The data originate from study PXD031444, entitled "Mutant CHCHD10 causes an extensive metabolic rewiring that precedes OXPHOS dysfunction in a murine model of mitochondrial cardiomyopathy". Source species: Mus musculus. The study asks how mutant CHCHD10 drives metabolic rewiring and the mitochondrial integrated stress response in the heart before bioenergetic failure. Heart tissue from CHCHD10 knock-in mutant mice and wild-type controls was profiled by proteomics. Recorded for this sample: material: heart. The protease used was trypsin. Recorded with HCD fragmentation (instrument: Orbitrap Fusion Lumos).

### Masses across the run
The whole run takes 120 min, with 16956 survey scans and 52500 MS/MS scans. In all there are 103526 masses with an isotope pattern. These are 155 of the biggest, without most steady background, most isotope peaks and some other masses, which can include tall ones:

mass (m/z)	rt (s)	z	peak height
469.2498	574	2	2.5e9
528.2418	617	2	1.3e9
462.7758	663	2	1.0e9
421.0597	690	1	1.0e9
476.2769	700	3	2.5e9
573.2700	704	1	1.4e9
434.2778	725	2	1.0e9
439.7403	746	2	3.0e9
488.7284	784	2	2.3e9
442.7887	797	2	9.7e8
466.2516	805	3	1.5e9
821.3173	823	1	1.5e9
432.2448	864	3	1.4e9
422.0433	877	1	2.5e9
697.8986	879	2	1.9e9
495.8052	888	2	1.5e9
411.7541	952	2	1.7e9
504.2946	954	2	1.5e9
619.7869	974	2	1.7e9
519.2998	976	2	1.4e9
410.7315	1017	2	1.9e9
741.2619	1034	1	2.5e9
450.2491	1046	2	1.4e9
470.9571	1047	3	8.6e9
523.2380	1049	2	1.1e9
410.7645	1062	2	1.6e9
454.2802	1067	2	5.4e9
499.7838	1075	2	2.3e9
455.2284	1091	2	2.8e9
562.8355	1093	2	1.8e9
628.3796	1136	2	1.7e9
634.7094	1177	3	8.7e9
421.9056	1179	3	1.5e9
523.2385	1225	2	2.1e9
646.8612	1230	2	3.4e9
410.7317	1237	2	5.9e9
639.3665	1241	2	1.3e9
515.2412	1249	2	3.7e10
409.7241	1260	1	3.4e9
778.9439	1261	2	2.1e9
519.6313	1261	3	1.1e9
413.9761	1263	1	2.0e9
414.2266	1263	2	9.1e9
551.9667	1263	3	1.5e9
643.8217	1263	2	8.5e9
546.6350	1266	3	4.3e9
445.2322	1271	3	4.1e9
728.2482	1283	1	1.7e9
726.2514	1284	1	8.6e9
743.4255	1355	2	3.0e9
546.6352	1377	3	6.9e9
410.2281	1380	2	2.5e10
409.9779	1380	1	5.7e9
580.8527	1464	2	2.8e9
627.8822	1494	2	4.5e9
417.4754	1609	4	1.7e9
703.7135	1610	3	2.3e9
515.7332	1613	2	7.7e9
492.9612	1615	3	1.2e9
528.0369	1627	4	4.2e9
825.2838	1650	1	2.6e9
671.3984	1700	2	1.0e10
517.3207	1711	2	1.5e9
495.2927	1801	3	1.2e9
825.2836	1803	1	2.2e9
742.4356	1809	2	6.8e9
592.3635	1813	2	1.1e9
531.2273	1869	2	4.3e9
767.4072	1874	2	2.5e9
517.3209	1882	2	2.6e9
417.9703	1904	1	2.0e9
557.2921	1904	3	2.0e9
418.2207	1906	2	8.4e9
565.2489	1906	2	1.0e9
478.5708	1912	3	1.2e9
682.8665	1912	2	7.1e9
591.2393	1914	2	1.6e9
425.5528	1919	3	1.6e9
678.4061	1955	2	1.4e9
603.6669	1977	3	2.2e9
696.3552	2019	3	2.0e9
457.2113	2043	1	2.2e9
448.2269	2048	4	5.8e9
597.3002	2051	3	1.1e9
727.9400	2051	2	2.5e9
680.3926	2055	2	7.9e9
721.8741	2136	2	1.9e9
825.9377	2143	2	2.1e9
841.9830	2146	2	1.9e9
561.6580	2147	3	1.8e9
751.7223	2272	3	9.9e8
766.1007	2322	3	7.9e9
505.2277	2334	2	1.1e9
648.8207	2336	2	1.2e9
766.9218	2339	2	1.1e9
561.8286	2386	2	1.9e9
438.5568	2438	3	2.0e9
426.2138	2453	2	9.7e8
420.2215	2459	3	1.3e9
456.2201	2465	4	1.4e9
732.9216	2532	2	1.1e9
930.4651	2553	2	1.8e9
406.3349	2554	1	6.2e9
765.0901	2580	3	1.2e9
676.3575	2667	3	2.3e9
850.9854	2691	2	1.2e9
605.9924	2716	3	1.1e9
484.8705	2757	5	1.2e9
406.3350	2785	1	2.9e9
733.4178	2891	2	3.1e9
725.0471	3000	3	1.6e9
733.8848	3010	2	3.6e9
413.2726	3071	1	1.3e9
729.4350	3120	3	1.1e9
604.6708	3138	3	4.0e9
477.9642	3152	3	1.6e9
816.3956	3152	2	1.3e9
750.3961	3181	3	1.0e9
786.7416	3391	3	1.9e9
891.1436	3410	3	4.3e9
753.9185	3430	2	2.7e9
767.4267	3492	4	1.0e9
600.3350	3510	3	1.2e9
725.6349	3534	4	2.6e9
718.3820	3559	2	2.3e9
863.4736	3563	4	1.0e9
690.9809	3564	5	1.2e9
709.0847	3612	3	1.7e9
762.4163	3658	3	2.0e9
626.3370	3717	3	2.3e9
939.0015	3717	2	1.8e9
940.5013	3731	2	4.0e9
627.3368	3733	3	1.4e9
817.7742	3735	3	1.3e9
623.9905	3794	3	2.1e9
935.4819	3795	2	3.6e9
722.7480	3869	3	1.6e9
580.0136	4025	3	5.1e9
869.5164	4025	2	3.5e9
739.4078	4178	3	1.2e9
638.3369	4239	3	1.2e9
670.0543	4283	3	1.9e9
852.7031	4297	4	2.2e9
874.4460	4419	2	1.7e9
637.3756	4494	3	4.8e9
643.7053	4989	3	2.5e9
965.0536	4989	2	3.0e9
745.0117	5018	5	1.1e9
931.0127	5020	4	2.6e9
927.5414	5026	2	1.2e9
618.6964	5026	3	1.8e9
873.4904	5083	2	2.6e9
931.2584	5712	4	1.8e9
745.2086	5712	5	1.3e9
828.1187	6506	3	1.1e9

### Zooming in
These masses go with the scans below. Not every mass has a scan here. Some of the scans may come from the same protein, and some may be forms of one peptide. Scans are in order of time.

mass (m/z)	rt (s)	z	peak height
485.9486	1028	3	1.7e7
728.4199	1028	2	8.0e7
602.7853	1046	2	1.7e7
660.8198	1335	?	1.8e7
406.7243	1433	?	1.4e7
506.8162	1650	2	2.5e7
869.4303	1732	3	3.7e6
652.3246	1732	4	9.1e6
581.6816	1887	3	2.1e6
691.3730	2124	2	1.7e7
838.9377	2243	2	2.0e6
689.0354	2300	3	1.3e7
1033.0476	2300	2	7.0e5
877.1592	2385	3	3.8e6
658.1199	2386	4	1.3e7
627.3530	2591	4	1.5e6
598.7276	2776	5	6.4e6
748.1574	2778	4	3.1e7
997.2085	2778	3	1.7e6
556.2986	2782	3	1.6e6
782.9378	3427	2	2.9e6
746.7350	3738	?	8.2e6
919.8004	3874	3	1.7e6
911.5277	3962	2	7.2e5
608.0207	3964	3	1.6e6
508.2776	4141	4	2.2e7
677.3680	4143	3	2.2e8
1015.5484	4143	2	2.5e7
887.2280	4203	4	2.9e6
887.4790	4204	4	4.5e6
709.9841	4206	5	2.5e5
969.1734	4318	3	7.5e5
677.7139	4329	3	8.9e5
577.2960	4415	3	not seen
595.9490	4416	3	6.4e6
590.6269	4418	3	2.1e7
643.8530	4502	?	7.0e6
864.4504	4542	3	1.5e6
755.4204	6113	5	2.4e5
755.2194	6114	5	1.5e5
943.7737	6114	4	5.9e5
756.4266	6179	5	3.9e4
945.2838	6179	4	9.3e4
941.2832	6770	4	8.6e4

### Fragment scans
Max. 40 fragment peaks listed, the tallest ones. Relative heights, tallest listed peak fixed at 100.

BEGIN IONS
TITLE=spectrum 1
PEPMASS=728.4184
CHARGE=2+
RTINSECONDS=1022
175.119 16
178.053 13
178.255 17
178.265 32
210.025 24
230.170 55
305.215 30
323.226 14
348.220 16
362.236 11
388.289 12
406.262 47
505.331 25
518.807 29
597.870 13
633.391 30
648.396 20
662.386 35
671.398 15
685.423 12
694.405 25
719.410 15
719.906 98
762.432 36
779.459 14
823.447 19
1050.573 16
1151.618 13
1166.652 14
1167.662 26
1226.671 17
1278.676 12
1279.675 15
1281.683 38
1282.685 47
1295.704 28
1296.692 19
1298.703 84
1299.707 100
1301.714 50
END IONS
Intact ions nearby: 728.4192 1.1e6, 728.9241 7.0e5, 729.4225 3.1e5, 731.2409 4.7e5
Interpreted peaks: 694.41 [y3], 823.45 [y4], 1050.57 [y6], 406.26 [b1], 505.33 [b2], 633.39 [b3], 762.43 [b4], 597.87 [b5^2+], 662.39 [b6^2+], 719.41 [precursor-H2O^2+], 719.91 [precursor-NH3^2+], 305.22 [tag ion]
Putative peptide: (tmtpro)-TVQEK(tmtpro)EN
Confidence: 99%
Competing matches: none close

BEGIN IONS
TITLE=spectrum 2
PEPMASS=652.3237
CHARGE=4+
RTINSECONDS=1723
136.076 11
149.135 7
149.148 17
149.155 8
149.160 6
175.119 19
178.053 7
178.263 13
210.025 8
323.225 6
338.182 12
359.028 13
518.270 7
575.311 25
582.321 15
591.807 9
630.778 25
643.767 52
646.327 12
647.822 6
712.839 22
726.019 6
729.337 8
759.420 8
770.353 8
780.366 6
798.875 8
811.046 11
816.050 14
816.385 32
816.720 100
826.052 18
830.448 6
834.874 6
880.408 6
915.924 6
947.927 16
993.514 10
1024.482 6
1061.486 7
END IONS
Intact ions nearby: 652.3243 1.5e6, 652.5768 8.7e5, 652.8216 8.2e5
Interpreted peaks: 175.12 [y1], 518.27 [y4], 646.33 [y5], 830.45 [y7], 993.51 [y8], 575.31 [y9^2+], 712.84 [y11^2+], 770.35 [y12^2+], 834.87 [y13^2+], 582.32 [b2], 591.81 [b7^2+], 729.34 [b9^2+], 726.02 [b15^3+], 947.93 [y15-NH3^2+], 1061.49 [y17-NH3^2+], 798.88 [b10-NH3^2+], 880.41 [b11-NH3^2+], 915.92 [b12-NH3^2+], 647.82 [precursor-H2O^4+], 136.08 [imm. Y]
Putative peptide: (tmtpro)-YNISREDC(cam)DRYALQSQQR
Confidence: 99%
Competing matches: none close

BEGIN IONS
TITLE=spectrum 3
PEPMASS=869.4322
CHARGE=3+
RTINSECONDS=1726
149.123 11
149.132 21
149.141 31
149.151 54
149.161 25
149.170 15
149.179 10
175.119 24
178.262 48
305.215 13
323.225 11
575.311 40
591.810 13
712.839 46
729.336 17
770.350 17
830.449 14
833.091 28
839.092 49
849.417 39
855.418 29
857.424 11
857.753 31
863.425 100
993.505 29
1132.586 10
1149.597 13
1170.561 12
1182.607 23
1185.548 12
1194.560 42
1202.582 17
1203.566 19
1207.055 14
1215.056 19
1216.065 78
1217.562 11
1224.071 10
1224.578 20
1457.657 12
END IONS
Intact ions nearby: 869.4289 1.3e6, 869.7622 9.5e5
Same neutral mass as scan 2, in a different charge state and at about the same time. Shared peaks include scan 2's b7^2+, b9^2+, y1, y7, y8, y9^2+, y11^2+ and y12^2+.
Interpreted peaks: 175.12 [y1], 830.45 [y7], 993.51 [y8], 1149.60 [y9], 575.31 [y9^2+], 712.84 [y11^2+], 770.35 [y12^2+], 1182.61 [b7], 591.81 [b7^2+], 1457.66 [b9], 729.34 [b9^2+], 1132.59 [y9-NH3], 863.43 [precursor-H2O^3+], 305.22 [tag ion]
Putative peptide: (tmtpro)-YNISREDC(cam)DRYALQSQQR
Confidence: 90%
Competing matches: none close

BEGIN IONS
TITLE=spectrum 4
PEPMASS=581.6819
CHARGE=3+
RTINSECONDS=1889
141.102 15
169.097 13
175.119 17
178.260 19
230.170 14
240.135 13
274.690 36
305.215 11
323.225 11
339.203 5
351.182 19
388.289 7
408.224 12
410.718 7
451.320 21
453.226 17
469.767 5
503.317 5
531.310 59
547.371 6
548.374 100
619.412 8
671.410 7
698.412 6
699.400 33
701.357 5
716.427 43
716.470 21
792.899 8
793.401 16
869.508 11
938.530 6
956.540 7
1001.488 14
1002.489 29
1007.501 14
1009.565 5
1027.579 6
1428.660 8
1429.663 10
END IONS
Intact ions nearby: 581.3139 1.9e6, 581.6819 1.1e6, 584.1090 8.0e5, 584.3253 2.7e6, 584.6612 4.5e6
Interpreted peaks: 451.32 [y1], 548.37 [y2], 274.69 [y2^2+], 619.41 [y3], 716.47 [y4], 869.51 [b5], 956.54 [b6], 1027.58 [b7], 938.53 [b6-H2O], 469.77 [b6-H2O^2+], 1009.57 [b7-H2O], 240.14 [internal-APA], 305.22 [tag ion]
Putative peptide: (ac)-PEPAK(tmtpro)SAPAPK(tmtpro)
Confidence: 99%
Competing matches: none close

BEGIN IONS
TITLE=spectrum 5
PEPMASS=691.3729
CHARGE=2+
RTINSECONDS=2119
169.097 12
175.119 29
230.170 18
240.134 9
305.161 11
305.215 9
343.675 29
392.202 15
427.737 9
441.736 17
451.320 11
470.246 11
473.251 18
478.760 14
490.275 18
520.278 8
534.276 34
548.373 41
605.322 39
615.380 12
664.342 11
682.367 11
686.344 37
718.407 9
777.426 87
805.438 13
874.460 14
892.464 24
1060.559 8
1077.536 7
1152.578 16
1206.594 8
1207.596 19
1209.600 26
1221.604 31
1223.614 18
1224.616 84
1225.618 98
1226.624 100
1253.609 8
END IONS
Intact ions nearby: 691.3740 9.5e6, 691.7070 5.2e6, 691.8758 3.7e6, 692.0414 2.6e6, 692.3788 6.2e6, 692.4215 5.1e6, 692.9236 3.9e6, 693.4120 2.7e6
Interpreted peaks: 175.12 [y1], 490.28 [y4], 664.34 [y6], 777.43 [y7], 605.32 [b3], 718.41 [b4], 805.44 [b5], 892.46 [b6], 1060.56 [b8], 305.16 [y2-NH3], 473.25 [y4-NH3], 874.46 [b6-H2O], 682.37 [precursor-H2O^2+], 305.22 [tag ion]
Putative peptide: (tmtpro)-GQDLSSPAFR
Confidence: 99%
Competing matches: none close

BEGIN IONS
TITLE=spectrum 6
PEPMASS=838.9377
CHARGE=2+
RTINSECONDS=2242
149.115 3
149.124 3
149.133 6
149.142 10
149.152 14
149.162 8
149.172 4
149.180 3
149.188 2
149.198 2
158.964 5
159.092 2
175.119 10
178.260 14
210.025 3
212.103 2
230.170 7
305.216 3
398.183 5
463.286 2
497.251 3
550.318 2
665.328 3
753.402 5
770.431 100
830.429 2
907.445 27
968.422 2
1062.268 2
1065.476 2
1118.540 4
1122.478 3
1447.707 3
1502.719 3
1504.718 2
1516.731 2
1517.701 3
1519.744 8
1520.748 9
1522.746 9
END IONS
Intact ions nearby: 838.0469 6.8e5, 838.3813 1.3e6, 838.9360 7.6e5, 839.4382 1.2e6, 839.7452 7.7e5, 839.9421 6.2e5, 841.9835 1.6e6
Interpreted peaks: 175.12 [y1], 770.43 [y6], 463.29 [b2], 550.32 [b3], 907.45 [b6], 1118.54 [b8], 753.40 [y6-NH3], 830.43 [precursor-NH3^2+], 212.10 [internal-PN], 398.18 [internal-PNW], 497.25 [internal-PNWV], 159.09 [imm. W], 305.22 [tag ion]
Putative peptide: (tmtpro)-GTSQNDPNWVVR
Confidence: 90%
Competing matches: none close

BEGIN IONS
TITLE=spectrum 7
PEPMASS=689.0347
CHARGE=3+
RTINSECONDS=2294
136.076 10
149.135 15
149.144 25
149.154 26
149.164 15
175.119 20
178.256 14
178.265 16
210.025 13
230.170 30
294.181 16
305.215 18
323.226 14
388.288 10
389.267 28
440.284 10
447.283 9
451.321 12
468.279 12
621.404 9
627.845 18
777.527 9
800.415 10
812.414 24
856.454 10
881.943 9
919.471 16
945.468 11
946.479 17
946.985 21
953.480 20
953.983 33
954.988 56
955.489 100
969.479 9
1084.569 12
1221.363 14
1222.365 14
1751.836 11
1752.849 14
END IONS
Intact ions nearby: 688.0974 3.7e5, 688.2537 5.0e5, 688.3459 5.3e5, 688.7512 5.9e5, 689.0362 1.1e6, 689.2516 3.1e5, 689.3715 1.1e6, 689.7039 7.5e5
Interpreted peaks: 175.12 [y1], 777.53 [y4], 389.27 [y4^2+], 468.28 [b1], 812.41 [b4], 440.28 [a1], 136.08 [imm. Y], 305.22 [tag ion]
Putative peptide: (tmtpro)-YTQDTMEDAVK(tmtpro)R
Confidence: 90%
Competing matches: none close

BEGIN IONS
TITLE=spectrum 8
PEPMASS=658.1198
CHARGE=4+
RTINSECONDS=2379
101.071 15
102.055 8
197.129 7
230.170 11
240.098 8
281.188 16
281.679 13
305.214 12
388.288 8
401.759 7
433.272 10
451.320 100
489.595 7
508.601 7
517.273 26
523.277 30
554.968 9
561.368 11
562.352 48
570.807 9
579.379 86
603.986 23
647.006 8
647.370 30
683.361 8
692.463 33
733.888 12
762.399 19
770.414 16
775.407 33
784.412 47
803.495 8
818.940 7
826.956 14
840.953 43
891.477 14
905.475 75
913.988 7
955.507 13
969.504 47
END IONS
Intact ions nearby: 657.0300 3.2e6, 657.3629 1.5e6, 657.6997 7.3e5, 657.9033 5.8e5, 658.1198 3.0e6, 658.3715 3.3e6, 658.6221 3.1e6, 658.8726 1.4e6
Interpreted peaks: 451.32 [y1], 579.38 [y2], 692.46 [y3], 433.27 [b1], 647.37 [b3], 570.81 [b7^2+], 683.36 [b9^2+], 733.89 [b10^2+], 489.60 [b10^3+], 784.41 [b11^2+], 523.28 [b11^3+], 840.95 [b12^2+], 905.48 [b13^2+], 603.99 [b13^3+], 969.50 [b14^2+], 561.37 [y2-H2O], 562.35 [y2-NH3], 281.68 [y2-NH3^2+], 803.50 [y4-NH3], 775.41 [b11-H2O^2+], 101.07 [imm. Q], 102.06 [imm. E], 305.21 [tag ion]
Putative peptide: (tmtpro)-QVDEHARPQTTLEQLQK(tmtpro)
Confidence: 99%
Competing matches: none close

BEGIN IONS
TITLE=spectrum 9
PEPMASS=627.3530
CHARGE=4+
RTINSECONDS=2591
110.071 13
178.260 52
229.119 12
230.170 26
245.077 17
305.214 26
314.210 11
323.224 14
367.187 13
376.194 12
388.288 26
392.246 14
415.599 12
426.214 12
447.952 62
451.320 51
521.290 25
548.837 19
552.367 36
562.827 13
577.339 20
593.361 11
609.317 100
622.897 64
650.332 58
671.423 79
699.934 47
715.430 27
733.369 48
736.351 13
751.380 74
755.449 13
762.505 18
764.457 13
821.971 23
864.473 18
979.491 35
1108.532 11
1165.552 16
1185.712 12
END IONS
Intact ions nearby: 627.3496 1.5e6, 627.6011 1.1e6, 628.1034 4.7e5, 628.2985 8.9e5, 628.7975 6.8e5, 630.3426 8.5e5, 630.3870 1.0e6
Interpreted peaks: 451.32 [y1], 552.37 [y2], 715.43 [y3], 622.90 [y5^2+], 415.60 [y5^3+], 671.42 [y6^2+], 447.95 [y6^3+], 699.93 [y7^2+], 764.46 [y8^2+], 821.97 [y9^2+], 392.25 [b1], 521.29 [b2], 650.33 [b3], 751.38 [b4], 979.49 [b6], 1108.53 [b7], 1165.55 [b8], 755.45 [y8-H2O^2+], 733.37 [b4-H2O], 229.12 [internal-LD], 245.08 [internal-DE], 305.21 [tag ion]
Putative peptide: (tmtpro)-SEETLDEGPPK(tmtpro)YTK(tmtpro)
Confidence: 99%
Competing matches: none close

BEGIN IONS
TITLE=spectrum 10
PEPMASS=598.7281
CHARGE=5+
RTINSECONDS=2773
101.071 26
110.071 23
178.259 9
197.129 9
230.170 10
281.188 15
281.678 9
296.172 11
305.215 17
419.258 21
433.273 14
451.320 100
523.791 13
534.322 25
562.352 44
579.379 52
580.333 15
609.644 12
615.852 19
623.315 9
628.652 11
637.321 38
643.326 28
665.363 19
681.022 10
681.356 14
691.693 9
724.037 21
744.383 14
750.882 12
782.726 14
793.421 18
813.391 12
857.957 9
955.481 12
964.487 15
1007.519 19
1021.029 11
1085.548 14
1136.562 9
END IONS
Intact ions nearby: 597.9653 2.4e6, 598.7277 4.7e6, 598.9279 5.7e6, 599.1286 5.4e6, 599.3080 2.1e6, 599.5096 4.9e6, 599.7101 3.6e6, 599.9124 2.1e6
Compared with scan 8, this peptide measures about 360.15 Da heavier. Shared peaks include that scan's b1, y1 and y2. Shifted by that mass, divided by the ion's charge: scan 8's b3 to 1007.52 (b6 here), b7^2+ to 750.88 (b10^2+ here), b10^3+ to 609.64 (b13^3+ here), b11^2+ to 964.49 (b14^2+ here), b11^3+ to 643.33 (b14^3+ here).
Interpreted peaks: 451.32 [y1], 579.38 [y2], 433.27 [b1], 534.32 [b2], 665.36 [b3], 793.42 [b4], 1007.52 [b6], 1136.56 [b7], 750.88 [b10^2+], 609.64 [b13^3+], 964.49 [b14^2+], 643.33 [b14^3+], 1021.03 [b15^2+], 681.02 [b15^3+], 1085.55 [b16^2+], 724.04 [b16^3+], 562.35 [y2-NH3], 281.68 [y2-NH3^2+], 955.48 [b14-H2O^2+], 101.07 [imm. Q], 110.07 [imm. H], 305.22 [tag ion], 681.36 [b15^3+ iso1]
Putative peptide: (tmtpro)-QTMQVDEHARPQTTLEQLQK(tmtpro)
Confidence: 99%
Competing matches: none close

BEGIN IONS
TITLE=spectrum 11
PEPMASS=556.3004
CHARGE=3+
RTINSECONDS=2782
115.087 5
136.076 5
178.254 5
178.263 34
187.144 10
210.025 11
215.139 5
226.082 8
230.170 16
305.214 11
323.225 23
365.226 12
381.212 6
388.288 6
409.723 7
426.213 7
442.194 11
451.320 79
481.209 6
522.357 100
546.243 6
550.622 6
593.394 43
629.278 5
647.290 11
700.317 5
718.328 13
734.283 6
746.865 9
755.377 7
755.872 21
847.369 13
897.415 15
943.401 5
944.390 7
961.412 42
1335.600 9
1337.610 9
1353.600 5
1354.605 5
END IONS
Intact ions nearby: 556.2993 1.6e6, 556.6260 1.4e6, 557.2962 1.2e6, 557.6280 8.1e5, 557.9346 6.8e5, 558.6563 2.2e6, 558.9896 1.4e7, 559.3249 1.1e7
Interpreted peaks: 451.32 [y1], 522.36 [y2], 593.39 [y3], 546.24 [b5], 647.29 [b6], 718.33 [b7], 847.37 [b8], 961.41 [b9], 629.28 [b6-H2O], 700.32 [b7-H2O], 897.42 [b9-CH4SO], 943.40 [b9-H2O], 944.39 [b9-NH3], 550.62 [precursor-NH3^3+], 305.21 [tag ion]
Putative peptide: LPM(ox)GMTAENLAAK(tmtpro)
Confidence: 45%
Competing matches: LPMGM(ox)TAENLAAK(tmtpro) (confidence 45%); LP(ox)MGMTAENLAAK(tmtpro) (confidence 5%)
The peaks do not settle the modification site.

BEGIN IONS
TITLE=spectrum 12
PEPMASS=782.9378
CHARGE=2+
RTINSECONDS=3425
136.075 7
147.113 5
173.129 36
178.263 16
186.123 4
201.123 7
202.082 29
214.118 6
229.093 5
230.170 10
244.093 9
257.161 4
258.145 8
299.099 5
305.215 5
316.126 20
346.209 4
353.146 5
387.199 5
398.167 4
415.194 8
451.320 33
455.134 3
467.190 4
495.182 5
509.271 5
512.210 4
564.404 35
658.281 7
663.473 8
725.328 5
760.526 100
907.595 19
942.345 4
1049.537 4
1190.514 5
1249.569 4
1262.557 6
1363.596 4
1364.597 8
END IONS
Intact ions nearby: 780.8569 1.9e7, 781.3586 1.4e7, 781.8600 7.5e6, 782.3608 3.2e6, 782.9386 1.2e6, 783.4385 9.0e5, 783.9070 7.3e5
Interpreted peaks: 451.32 [y1], 564.40 [y2], 663.47 [y3], 760.53 [y4], 907.60 [y5], 202.08 [b2], 316.13 [b3], 415.19 [b4], 658.28 [b6], 299.10 [b3-NH3], 398.17 [b4-NH3], 512.21 [b5-NH3], 387.20 [a4], 186.12 [internal-NV-CO], 214.12 [internal-NV], 229.09 [internal-NN], 244.09 [internal-NE], 305.22 [tag ion]
Putative peptide: SNNVNEFPVLK(tmtpro)
Confidence: 99%
Competing matches: none close

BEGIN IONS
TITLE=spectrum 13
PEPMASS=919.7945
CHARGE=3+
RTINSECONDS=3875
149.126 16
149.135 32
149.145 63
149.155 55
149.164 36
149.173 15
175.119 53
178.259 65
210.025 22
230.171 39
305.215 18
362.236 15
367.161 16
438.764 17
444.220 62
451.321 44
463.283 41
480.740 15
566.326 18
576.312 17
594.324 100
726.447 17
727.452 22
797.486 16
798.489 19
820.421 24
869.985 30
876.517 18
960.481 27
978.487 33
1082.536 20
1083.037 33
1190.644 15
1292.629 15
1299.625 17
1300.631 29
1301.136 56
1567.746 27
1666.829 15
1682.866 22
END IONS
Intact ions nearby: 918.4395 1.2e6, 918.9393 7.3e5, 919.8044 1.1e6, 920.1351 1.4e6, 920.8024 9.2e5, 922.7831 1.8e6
Interpreted peaks: 175.12 [y1], 444.22 [y4], 876.52 [y5], 438.76 [y5^2+], 1567.75 [y10], 1666.83 [y11], 1082.54 [y16^2+], 362.24 [b1], 463.28 [b2], 594.32 [b3], 820.42 [b5], 978.49 [b7], 1190.64 [b9], 576.31 [b3-H2O], 960.48 [b7-H2O], 566.33 [a3], 305.22 [tag ion], 1083.04 [y16^2+ iso1]
Putative peptide: (tmtpro)-GTMPEGTIVC(cam)C(cam)LEEK(tmtpro)PGDR
Confidence: 90%
Competing matches: none close

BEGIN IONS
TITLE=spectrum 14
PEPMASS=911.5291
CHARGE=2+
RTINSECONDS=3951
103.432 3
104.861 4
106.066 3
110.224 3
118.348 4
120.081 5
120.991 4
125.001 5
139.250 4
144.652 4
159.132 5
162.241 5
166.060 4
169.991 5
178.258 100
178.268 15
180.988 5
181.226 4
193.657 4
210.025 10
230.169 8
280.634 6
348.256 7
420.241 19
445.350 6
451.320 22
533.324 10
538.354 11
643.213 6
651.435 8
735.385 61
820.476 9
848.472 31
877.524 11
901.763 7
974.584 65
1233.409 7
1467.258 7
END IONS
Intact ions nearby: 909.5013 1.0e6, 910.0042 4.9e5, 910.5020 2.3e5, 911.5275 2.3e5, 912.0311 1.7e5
Interpreted peaks: 451.32 [y1], 538.35 [y2], 651.44 [y3], 877.52 [y5], 974.58 [y6], 420.24 [b1], 533.32 [b2], 735.39 [b4], 848.47 [b5], 820.48 [a5]
Putative peptide: (tmtpro)-DISDLPPELSK(tmtpro)
Confidence: 99%
Competing matches: none close

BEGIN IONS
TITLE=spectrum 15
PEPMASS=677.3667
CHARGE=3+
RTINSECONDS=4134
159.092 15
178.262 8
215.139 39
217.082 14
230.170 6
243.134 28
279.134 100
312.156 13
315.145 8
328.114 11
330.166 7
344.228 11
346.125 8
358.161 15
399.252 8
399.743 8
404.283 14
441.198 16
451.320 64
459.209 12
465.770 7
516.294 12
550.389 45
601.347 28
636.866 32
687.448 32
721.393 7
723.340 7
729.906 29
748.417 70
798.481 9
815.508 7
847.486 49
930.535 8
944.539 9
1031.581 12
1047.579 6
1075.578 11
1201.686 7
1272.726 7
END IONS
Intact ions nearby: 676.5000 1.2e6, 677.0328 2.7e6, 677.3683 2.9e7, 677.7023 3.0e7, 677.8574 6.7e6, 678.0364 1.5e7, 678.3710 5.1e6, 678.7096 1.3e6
Interpreted peaks: 451.32 [y1], 550.39 [y2], 687.45 [y3], 344.23 [y3^2+], 815.51 [y4], 930.54 [y5], 465.77 [y5^2+], 1031.58 [y6], 516.29 [y6^2+], 1201.69 [y8], 601.35 [y8^2+], 1272.73 [y9], 636.87 [y9^2+], 729.91 [y10^2+], 243.13 [b2], 358.16 [b3], 459.21 [b4], 798.48 [y4-NH3], 399.74 [y4-NH3^2+], 721.39 [y10-NH3^2+], 441.20 [b4-H2O], 215.14 [a2], 330.17 [a3], 217.08 [internal-DT], 315.15 [internal-WAG], 328.11 [internal-EDT-H2O], 346.13 [internal-EDT], 159.09 [imm. W]
Putative peptide: LEDTLWAGLTDQHVK(tmtpro)
Confidence: 99%
Competing matches: none close

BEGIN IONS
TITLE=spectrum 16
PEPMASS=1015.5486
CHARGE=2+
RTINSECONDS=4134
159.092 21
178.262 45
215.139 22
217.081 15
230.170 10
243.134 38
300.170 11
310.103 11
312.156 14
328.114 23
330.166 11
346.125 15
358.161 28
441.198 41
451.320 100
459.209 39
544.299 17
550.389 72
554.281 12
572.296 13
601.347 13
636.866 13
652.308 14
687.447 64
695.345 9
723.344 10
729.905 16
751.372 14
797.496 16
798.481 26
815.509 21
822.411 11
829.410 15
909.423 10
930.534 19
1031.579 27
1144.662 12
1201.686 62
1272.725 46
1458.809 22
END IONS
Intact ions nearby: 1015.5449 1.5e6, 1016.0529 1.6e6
Same neutral mass as scan 15, at another charge and at about the same time. Recurring here: scan 15's y4, y5, y6, y8, y8^2+, y9, y9^2+ and y10^2+.
Interpreted peaks: 451.32 [y1], 550.39 [y2], 687.45 [y3], 815.51 [y4], 930.53 [y5], 1031.58 [y6], 1144.66 [y7], 1201.69 [y8], 601.35 [y8^2+], 1272.73 [y9], 636.87 [y9^2+], 1458.81 [y10], 729.91 [y10^2+], 243.13 [b2], 358.16 [b3], 459.21 [b4], 572.30 [b5], 829.41 [b7], 797.50 [y4-H2O], 798.48 [y4-NH3], 441.20 [b4-H2O], 554.28 [b5-H2O], 215.14 [a2], 330.17 [a3], 544.30 [a5], 217.08 [internal-DT], 300.17 [internal-LW], 328.11 [internal-EDT-H2O], 346.13 [internal-EDT], 159.09 [imm. W]
Putative peptide: LEDTLWAGLTDQHVK(tmtpro)
Confidence: 99%
Competing matches: none close

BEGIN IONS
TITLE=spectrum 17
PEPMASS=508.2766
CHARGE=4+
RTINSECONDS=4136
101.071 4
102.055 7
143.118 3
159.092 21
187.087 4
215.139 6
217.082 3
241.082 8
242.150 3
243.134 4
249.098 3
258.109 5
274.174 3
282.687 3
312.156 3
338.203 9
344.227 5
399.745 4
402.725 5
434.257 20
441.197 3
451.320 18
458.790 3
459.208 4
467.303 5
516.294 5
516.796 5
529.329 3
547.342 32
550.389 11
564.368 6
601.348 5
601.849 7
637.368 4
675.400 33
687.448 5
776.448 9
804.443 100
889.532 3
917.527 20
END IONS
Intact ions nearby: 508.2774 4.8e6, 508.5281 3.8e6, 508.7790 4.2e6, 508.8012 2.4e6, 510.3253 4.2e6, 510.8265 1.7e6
The same neutral mass as scan 15, in a different charge state and at about the same time. Shared peaks include scan 15's b2, b4, y1, y2, y3, y3^2+, y6^2+ and y8^2+.
Interpreted peaks: 451.32 [y1], 550.39 [y2], 687.45 [y3], 344.23 [y3^2+], 516.29 [y6^2+], 601.35 [y8^2+], 243.13 [b2], 459.21 [b4], 399.75 [y4-NH3^2+], 441.20 [b4-H2O], 215.14 [a2], 242.15 [internal-AGL], 101.07 [imm. Q], 102.06 [imm. E], 159.09 [imm. W], 516.80 [y6^2+ iso1], 601.85 [y8^2+ iso1]
Putative peptide: LEDTLWAGLTDQHVK(tmtpro)
Confidence: 99%
Competing matches: none close

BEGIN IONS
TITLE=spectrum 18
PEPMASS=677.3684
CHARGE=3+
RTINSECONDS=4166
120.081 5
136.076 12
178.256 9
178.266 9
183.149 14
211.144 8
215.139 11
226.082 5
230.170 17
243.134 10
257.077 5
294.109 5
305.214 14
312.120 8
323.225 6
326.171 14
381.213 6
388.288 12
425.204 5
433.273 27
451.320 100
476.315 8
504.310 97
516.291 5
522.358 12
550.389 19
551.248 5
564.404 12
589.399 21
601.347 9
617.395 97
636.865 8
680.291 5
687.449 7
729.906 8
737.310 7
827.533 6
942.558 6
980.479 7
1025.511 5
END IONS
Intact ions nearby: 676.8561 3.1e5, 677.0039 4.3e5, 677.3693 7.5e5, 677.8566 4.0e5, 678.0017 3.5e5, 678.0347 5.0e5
The same neutral mass as scan 16, at another charge. The peaks in common include scan 16's b2, y1, y2, y3, y8^2+, y9^2+ and y10^2+.
Interpreted peaks: 451.32 [y1], 550.39 [y2], 687.45 [y3], 516.29 [y6^2+], 601.35 [y8^2+], 636.87 [y9^2+], 729.91 [y10^2+], 243.13 [b2], 215.14 [a2], 305.21 [tag ion]
Putative peptide: LEDTLWAGLTDQHVK(tmtpro)
Confidence: 99%
Competing matches: none close

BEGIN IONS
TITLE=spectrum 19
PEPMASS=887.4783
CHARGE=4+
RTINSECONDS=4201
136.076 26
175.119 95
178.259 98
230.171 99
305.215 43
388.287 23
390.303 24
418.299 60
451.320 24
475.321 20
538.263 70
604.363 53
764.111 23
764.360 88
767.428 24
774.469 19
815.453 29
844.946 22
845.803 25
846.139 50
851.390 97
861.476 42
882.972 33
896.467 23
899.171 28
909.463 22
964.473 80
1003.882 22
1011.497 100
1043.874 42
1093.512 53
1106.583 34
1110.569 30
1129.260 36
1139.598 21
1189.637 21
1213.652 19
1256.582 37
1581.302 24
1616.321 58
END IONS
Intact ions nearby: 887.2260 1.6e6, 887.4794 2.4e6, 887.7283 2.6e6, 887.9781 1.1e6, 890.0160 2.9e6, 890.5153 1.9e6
Interpreted peaks: 175.12 [y1], 538.26 [y4], 764.36 [y6], 851.39 [y7], 964.47 [y8], 1093.51 [y9], 1256.58 [y10], 844.95 [y11^2+], 909.46 [y12^2+], 845.80 [y16^3+], 418.30 [b1], 475.32 [b2], 604.36 [b3], 767.43 [b4], 896.47 [b5], 1011.50 [b6], 1110.57 [b7], 815.45 [b9^2+], 764.11 [b12^3+], 861.48 [b14^3+], 899.17 [b15^3+], 390.30 [a1], 882.97 [precursor-NH3^4+], 136.08 [imm. Y], 305.22 [tag ion], 846.14 [y16^3+ iso1]
Putative peptide: (tmtpro)-LGEYEDVSK(tmtpro)VEK(tmtpro)YEISPEAYER isolated at M+1
Confidence: 99%
Competing matches: none close

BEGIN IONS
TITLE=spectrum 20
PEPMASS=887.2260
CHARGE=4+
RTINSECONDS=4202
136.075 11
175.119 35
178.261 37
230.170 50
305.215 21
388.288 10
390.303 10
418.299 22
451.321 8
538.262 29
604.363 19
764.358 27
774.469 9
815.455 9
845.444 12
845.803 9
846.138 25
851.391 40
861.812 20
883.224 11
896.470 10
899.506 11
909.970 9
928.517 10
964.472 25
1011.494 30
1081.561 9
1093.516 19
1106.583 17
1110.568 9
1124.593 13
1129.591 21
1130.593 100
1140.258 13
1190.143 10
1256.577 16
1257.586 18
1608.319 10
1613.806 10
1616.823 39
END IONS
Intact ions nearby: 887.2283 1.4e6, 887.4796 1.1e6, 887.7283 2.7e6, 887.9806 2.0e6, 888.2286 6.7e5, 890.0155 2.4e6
Interpreted peaks: 175.12 [y1], 538.26 [y4], 764.36 [y6], 851.39 [y7], 964.47 [y8], 1093.52 [y9], 1256.58 [y10], 845.80 [y16^3+], 418.30 [b1], 604.36 [b3], 896.47 [b5], 1011.49 [b6], 1110.57 [b7], 815.46 [b9^2+], 1124.59 [b21^3+], 390.30 [a1], 136.08 [imm. Y], 305.22 [tag ion], 846.14 [y16^3+ iso1], 1257.59 [y10 iso1]
Putative peptide: (tmtpro)-LGEYEDVSK(tmtpro)VEK(tmtpro)YEISPEAYER
Confidence: 99%
Competing matches: none close

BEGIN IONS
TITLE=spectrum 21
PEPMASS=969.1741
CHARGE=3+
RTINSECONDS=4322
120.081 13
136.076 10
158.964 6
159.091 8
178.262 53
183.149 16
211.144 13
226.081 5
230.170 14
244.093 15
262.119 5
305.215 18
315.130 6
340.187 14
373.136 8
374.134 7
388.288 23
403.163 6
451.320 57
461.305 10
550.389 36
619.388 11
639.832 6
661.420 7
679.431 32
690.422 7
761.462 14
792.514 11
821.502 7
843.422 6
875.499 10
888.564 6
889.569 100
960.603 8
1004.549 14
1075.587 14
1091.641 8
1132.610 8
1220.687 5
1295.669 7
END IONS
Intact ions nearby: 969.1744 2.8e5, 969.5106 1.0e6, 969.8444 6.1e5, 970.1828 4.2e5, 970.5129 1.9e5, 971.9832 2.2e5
Interpreted peaks: 451.32 [y1], 550.39 [y2], 679.43 [y3], 792.51 [y4], 889.57 [y5], 960.60 [y6], 1091.64 [y7], 1220.69 [y8], 619.39 [b2], 690.42 [b3], 761.46 [b4], 875.50 [b5], 1004.55 [b6], 1075.59 [b7], 1132.61 [b8], 1295.67 [b9], 843.42 [b12^2+], 661.42 [y3-H2O], 639.83 [b9-NH3^2+], 183.15 [internal-PI-CO], 211.14 [internal-PI], 226.08 [internal-NE-H2O], 244.09 [internal-NE], 262.12 [internal-FN], 315.13 [internal-ANE], 340.19 [internal-PIE], 373.14 [internal-NEE], 120.08 [imm. F], 136.08 [imm. Y], 159.09 [imm. W], 305.22 [tag ion]
Putative peptide: WK(tmtpro)AANEAGYFNEEMAPIEVK(tmtpro)
Confidence: 99%
Competing matches: none close

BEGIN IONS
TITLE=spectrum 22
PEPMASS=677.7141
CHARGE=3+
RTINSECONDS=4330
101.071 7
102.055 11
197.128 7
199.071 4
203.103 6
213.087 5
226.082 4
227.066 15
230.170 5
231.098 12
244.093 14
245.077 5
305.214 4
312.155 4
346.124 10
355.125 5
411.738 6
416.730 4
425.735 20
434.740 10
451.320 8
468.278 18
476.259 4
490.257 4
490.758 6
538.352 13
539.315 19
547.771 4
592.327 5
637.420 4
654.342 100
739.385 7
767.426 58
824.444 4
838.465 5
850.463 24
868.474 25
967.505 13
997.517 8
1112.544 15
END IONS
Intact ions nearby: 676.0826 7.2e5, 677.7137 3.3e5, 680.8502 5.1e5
Interpreted peaks: 451.32 [y1], 538.35 [y2], 637.42 [y3], 592.33 [b3], 838.47 [b5], 967.51 [b6], 101.07 [imm. Q], 102.06 [imm. E], 305.21 [tag ion]
Putative peptide: (tmtpro)-ATDFVEIGEQVSK(tmtpro)
Confidence: 90%
Competing matches: none close

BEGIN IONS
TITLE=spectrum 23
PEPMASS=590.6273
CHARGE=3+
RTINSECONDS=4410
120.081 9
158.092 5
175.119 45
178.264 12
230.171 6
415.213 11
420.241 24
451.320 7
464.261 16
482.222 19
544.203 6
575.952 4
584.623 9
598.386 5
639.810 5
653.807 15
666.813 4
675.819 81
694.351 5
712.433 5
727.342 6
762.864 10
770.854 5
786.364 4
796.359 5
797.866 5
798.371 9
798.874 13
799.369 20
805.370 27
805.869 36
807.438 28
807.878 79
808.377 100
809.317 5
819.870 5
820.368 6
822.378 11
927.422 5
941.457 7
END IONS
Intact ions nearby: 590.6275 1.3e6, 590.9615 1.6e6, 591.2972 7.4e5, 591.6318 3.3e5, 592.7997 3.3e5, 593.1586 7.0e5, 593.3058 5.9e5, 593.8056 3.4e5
Interpreted peaks: 175.12 [y1], 464.26 [y4], 694.35 [y6], 807.44 [y7], 675.82 [y12^2+], 420.24 [b1], 158.09 [y1-NH3], 927.42 [y8-NH3], 666.81 [y12-H2O^2+], 584.62 [precursor-H2O^3+], 120.08 [imm. F]
Putative peptide: (tmtpro)-DFSATDLTEFAAR with a sodium ion in place of a proton (+21.982 Da) (unlocalised)
Confidence: 40%
Competing matches: none close

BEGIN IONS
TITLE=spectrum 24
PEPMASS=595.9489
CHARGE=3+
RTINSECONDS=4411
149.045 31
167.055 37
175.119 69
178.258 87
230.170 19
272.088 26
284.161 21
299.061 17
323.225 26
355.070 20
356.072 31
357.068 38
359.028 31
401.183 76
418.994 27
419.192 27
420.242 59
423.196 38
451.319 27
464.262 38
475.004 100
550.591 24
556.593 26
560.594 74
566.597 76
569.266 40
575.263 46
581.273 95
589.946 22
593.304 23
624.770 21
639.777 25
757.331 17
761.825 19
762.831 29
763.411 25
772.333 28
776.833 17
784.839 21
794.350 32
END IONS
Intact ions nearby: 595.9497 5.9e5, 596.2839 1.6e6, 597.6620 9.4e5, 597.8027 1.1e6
Interpreted peaks: 175.12 [y1], 464.26 [y4], 423.20 [y7^2+], 420.24 [b1], 589.95 [precursor-H2O^3+]
Putative peptide: (tmtpro)-DFSATDLTEFAAR + a calcium ion in place of two protons (+37.947 Da) (site open)
Confidence: 35%
Competing matches: none close

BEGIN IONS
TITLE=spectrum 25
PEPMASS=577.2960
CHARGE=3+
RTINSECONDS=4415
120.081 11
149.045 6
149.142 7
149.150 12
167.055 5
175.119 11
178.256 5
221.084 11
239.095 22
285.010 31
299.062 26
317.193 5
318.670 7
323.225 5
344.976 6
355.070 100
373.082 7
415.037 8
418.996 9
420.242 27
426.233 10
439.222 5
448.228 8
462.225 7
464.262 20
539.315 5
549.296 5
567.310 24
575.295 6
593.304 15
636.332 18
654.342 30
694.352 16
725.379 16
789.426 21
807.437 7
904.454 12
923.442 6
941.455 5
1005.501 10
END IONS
Interpreted peaks: 175.12 [y1], 317.19 [y3], 464.26 [y4], 593.30 [y5], 694.35 [y6], 807.44 [y7], 904.45 [y8], 1005.50 [y9], 420.24 [b1], 567.31 [b2], 654.34 [b3], 725.38 [b4], 923.44 [b6], 575.30 [y5-H2O], 789.43 [y7-H2O], 549.30 [b2-H2O], 636.33 [b3-H2O], 539.32 [a2], 120.08 [imm. F]
Putative peptide: (tmtpro)-DFSATD(-h2o)LTEFAAR
Confidence: 80%
Competing matches: (tmtpro)-DFSAT(-h2o)DLTEFAAR (confidence 5%)
The peaks do not settle the modification site.

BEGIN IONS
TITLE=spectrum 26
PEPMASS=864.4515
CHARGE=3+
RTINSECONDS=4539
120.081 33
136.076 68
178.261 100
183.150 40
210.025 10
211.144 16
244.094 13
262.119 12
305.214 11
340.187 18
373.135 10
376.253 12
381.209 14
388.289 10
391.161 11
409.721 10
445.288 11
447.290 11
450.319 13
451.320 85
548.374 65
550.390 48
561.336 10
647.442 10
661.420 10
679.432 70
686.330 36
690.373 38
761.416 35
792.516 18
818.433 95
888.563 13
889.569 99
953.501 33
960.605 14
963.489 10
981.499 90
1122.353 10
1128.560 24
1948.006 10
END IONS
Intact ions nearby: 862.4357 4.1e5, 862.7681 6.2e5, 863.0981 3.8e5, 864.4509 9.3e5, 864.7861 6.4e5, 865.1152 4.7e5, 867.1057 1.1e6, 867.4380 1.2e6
Compared with scan 21, the neutral mass is about 314.17 Da lighter. The peaks in common include scan 21's y1, y2, y3, y4, y5 and y6. Shifted by that mass: that scan's b3 to 376.25 (b1 here), b4 to 447.29 (b2 here), b5 to 561.34 (b3 here), b6 to 690.37 (b4 here), b7 to 761.42 (b5 here).
Interpreted peaks: 451.32 [y1], 550.39 [y2], 679.43 [y3], 792.52 [y4], 889.57 [y5], 445.29 [y5^2+], 960.61 [y6], 376.25 [b1], 447.29 [b2], 561.34 [b3], 690.37 [b4], 761.42 [b5], 818.43 [b6], 981.50 [b7], 1128.56 [b8], 661.42 [y3-H2O], 963.49 [b7-H2O], 953.50 [a7], 183.15 [internal-PI-CO], 211.14 [internal-PI], 244.09 [internal-NE], 262.12 [internal-FN], 340.19 [internal-PIE], 373.14 [internal-NEE], 391.16 [internal-FNE], 120.08 [imm. F], 136.08 [imm. Y], 305.21 [tag ion]
Putative peptide: (tmtpro)-AANEAGYFNEEMAPIEVK(tmtpro)
Confidence: 99%
Competing matches: none close

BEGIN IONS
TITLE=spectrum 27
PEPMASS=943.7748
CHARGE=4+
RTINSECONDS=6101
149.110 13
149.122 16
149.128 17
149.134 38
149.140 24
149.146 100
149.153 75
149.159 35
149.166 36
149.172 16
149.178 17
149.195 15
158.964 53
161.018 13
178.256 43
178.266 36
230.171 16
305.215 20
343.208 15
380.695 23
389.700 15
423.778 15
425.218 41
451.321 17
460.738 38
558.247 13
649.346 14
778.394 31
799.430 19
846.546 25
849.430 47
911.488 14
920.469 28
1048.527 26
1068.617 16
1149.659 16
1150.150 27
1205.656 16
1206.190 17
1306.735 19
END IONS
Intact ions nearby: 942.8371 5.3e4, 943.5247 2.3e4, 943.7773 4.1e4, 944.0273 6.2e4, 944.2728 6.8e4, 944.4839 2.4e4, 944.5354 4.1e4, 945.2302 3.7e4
Interpreted peaks: 343.21 [y3], 846.55 [y5], 423.78 [y5^2+], 1149.66 [y15^2+], 1206.19 [y16^2+], 649.35 [b4], 778.39 [b5], 849.43 [b6], 920.47 [b7], 1048.53 [b8], 305.22 [tag ion]
Putative peptide: (tmtpro)-AEGSEAAQLAEIYGK(tmtpro)LEEIEADK(tmtpro)APAR
Confidence: 90%
Competing matches: none close

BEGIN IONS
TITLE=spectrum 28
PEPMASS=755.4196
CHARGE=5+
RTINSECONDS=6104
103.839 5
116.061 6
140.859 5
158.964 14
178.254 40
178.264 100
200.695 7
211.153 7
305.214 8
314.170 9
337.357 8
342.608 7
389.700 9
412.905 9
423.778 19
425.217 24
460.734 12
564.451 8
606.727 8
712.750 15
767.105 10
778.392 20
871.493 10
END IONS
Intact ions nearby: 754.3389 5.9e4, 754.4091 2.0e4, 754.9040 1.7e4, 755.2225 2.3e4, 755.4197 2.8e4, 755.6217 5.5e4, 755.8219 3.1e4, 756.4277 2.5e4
Interpreted peaks: 423.78 [y5^2+], 778.39 [b5], 305.21 [tag ion]
Putative peptide: (tmtpro)-AEGSEAAQLAEIYGK(tmtpro)LEEIEADK(tmtpro)APAR isolated at M+1
Confidence: 60%
Competing matches: none close

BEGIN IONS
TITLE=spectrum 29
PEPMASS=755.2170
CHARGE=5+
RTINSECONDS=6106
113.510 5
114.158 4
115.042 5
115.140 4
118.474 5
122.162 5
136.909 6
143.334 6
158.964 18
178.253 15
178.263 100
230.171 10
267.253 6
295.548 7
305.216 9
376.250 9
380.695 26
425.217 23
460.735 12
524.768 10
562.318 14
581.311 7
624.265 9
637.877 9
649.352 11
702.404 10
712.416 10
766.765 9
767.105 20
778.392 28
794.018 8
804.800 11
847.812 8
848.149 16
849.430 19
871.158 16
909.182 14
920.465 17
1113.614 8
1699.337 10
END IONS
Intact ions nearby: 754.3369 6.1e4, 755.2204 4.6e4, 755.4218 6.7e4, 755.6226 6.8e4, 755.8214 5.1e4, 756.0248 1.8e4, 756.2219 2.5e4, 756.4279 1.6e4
The same neutral mass as scan 27, in a different charge state and at about the same time. Shared peaks include that scan's b4, b5, b6 and b7.
Interpreted peaks: 637.88 [y9^2+], 702.40 [y10^2+], 712.42 [y14^3+], 766.77 [y15^3+], 871.16 [y18^3+], 376.25 [b1], 562.32 [b3], 649.35 [b4], 778.39 [b5], 849.43 [b6], 920.47 [b7], 305.22 [tag ion], 767.11 [y15^3+ iso1]
Putative peptide: (tmtpro)-AEGSEAAQLAEIYGK(tmtpro)LEEIEADK(tmtpro)APAR
Confidence: 90%
Competing matches: none close

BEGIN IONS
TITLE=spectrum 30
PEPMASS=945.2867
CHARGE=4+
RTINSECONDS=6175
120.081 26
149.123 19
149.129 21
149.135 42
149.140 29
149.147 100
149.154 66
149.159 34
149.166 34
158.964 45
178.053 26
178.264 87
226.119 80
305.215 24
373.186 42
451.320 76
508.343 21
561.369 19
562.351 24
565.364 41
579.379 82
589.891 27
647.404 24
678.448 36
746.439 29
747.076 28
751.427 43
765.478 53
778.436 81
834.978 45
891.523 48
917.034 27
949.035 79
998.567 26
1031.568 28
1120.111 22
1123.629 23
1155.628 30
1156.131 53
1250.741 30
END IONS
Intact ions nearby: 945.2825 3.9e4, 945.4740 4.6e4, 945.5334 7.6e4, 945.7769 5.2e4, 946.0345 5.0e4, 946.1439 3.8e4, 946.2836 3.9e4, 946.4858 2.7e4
Interpreted peaks: 451.32 [y1], 579.38 [y2], 678.45 [y3], 765.48 [y4], 1250.74 [y8], 589.89 [b6^2+], 647.40 [b7^2+], 778.44 [b9^2+], 834.98 [b10^2+], 891.52 [b11^2+], 949.04 [b12^2+], 998.57 [b13^2+], 1120.11 [b15^2+], 1155.63 [b16^2+], 561.37 [y2-H2O], 562.35 [y2-NH3], 226.12 [internal-PQ], 373.19 [internal-PQF], 120.08 [imm. F], 305.22 [tag ion], 1156.13 [b16^2+ iso1]
Putative peptide: (tmtpro)-AGLSLK(tmtpro)DM(ox)DLIDVNEAFAPQFLSVQK(tmtpro)
Confidence: 90%
Competing matches: none close

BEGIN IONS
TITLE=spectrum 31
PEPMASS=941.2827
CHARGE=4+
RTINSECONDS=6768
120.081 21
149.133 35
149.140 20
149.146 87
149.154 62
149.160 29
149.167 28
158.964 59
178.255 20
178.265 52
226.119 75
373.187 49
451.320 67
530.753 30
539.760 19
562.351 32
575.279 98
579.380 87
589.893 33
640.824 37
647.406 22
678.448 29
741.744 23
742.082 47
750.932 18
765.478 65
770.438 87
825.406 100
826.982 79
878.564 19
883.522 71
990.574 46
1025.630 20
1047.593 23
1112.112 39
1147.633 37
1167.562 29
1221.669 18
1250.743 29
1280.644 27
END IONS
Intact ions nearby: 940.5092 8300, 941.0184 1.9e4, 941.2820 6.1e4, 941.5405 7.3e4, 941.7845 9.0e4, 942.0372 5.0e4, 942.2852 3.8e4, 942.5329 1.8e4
Relative to scan 30, this peptide measures about 16.02 Da lighter. Recurring here: that scan's b6^2+, b7^2+, y1, y2, y3, y4 and y8. Moved by the same mass, divided by the ion's charge: scan 30's b9^2+ to 770.44, b10^2+ to 826.98, b11^2+ to 883.52, b13^2+ to 990.57, b15^2+ to 1112.11.
Interpreted peaks: 451.32 [y1], 579.38 [y2], 678.45 [y3], 765.48 [y4], 878.56 [y5], 1025.63 [y6], 1250.74 [y8], 589.89 [b6^2+], 647.41 [b7^2+], 770.44 [b9^2+], 826.98 [b10^2+], 883.52 [b11^2+], 990.57 [b13^2+], 1047.59 [b14^2+], 1112.11 [b15^2+], 1147.63 [b16^2+], 562.35 [y2-NH3], 226.12 [internal-PQ], 373.19 [internal-PQF], 120.08 [imm. F]
Putative peptide: (tmtpro)-AGLSLK(tmtpro)DMDLIDVNEAFAPQFLSVQK(tmtpro)
Confidence: 99%
Competing matches: none close

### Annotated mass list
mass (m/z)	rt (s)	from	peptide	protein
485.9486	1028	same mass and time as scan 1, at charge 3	(tmtpro)-TVQEK(tmtpro)EN	Rpl8
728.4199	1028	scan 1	(tmtpro)-TVQEK(tmtpro)EN	Rpl8
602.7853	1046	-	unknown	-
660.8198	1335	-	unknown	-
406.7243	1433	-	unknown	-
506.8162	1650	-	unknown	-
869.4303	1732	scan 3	(tmtpro)-YNISREDC(cam)DRYALQSQQR	Acaa2
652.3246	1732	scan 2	(tmtpro)-YNISREDC(cam)DRYALQSQQR	Acaa2
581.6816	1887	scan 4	(ac)-PEPAK(tmtpro)SAPAPK(tmtpro)	H2bc4 (or a close relative)
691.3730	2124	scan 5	(tmtpro)-GQDLSSPAFR	Thbs1
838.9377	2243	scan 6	(tmtpro)-GTSQNDPNWVVR	Thbs1
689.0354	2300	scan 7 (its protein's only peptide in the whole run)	(tmtpro)-YTQDTMEDAVK(tmtpro)R	Vwa5a (rests on one peptide)
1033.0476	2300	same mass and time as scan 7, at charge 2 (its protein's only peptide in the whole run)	(tmtpro)-YTQDTMEDAVK(tmtpro)R	Vwa5a (rests on one peptide)
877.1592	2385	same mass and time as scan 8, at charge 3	(tmtpro)-QVDEHARPQTTLEQLQK(tmtpro)	Acaa2
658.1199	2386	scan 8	(tmtpro)-QVDEHARPQTTLEQLQK(tmtpro)	Acaa2
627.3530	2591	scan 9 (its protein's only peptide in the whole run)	(tmtpro)-SEETLDEGPPK(tmtpro)YTK(tmtpro)	Fkbp3 (rests on one peptide)
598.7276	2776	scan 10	(tmtpro)-QTMQVDEHARPQTTLEQLQK(tmtpro)	Acaa2
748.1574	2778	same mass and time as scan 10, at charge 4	(tmtpro)-QTMQVDEHARPQTTLEQLQK(tmtpro)	Acaa2
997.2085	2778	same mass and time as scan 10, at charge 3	(tmtpro)-QTMQVDEHARPQTTLEQLQK(tmtpro)	Acaa2
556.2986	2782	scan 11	LPM(ox)GMTAENLAAK(tmtpro) (site uncertain)	Acaa2
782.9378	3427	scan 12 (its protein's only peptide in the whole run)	SNNVNEFPVLK(tmtpro)	Cse1l (rests on one peptide)
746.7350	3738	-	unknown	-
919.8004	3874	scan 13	(tmtpro)-GTMPEGTIVC(cam)C(cam)LEEK(tmtpro)PGDR	Rpl8
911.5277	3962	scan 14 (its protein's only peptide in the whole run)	(tmtpro)-DISDLPPELSK(tmtpro)	Lrrc39 (rests on one peptide)
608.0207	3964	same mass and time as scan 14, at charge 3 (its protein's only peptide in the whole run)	(tmtpro)-DISDLPPELSK(tmtpro)	Lrrc39 (rests on one peptide)
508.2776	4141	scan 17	LEDTLWAGLTDQHVK(tmtpro)	Acaa2
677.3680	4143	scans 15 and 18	LEDTLWAGLTDQHVK(tmtpro)	Acaa2
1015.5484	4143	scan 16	LEDTLWAGLTDQHVK(tmtpro)	Acaa2
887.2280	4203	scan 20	(tmtpro)-LGEYEDVSK(tmtpro)VEK(tmtpro)YEISPEAYER	Tbcb
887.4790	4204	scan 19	(tmtpro)-LGEYEDVSK(tmtpro)VEK(tmtpro)YEISPEAYER isolated at M+1	Tbcb
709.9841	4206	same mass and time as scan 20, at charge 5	(tmtpro)-LGEYEDVSK(tmtpro)VEK(tmtpro)YEISPEAYER	Tbcb
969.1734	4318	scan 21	WK(tmtpro)AANEAGYFNEEMAPIEVK(tmtpro)	Acaa2
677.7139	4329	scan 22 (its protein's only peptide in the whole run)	(tmtpro)-ATDFVEIGEQVSK(tmtpro)	Samd9l (rests on one peptide)
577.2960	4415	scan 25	(tmtpro)-DFSATD(-h2o)LTEFAAR (site uncertain)	Acaa2
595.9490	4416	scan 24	(tmtpro)-DFSATDLTEFAAR, carrying a calcium ion in place of two protons (+37.947 Da) at an undetermined site (only a guess)	Acaa2, if the peptide is right
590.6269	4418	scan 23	(tmtpro)-DFSATDLTEFAAR, carrying a sodium ion in place of a proton (+21.982 Da) at an undetermined site (only a guess)	Acaa2, if the peptide is right
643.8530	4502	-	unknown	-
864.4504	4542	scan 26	(tmtpro)-AANEAGYFNEEMAPIEVK(tmtpro)	Acaa2
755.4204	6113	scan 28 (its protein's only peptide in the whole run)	(tmtpro)-AEGSEAAQLAEIYGK(tmtpro)LEEIEADK(tmtpro)APAR isolated at M+1 (uncertain)	Abcf3, if the peptide is right (rests on one peptide)
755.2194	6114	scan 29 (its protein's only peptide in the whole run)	(tmtpro)-AEGSEAAQLAEIYGK(tmtpro)LEEIEADK(tmtpro)APAR	Abcf3 (rests on one peptide)
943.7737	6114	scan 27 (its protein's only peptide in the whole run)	(tmtpro)-AEGSEAAQLAEIYGK(tmtpro)LEEIEADK(tmtpro)APAR	Abcf3 (rests on one peptide)
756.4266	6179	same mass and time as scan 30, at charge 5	(tmtpro)-AGLSLK(tmtpro)DM(ox)DLIDVNEAFAPQFLSVQK(tmtpro)	Acaa2
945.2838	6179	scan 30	(tmtpro)-AGLSLK(tmtpro)DM(ox)DLIDVNEAFAPQFLSVQK(tmtpro)	Acaa2
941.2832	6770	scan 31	(tmtpro)-AGLSLK(tmtpro)DMDLIDVNEAFAPQFLSVQK(tmtpro)	Acaa2

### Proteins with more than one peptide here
- Scans 1 and 13: 2 peptides of Large ribosomal subunit protein uL2 (Rpl8, P62918). These scans cover residues 105-123 and 251-257 of its 257 residues.
- Scans 2, 3, 8, 10, 11, 15, 16, 17, 18, 21, 25, 26, 30 and 31: 9 peptides of 3-ketoacyl-CoA thiolase, mitochondrial (Acaa2, Q8BWT1). These scans cover residues 26-38, 144-209, 215-234 and 307-332 of its 397 residues. Scans 23 and 24 may belong here too.
- Scans 5 and 6: 2 peptides of Thrombospondin-1 (Thbs1, P35441). These scans cover residues 51-60 and 969-980 of its 1170 residues.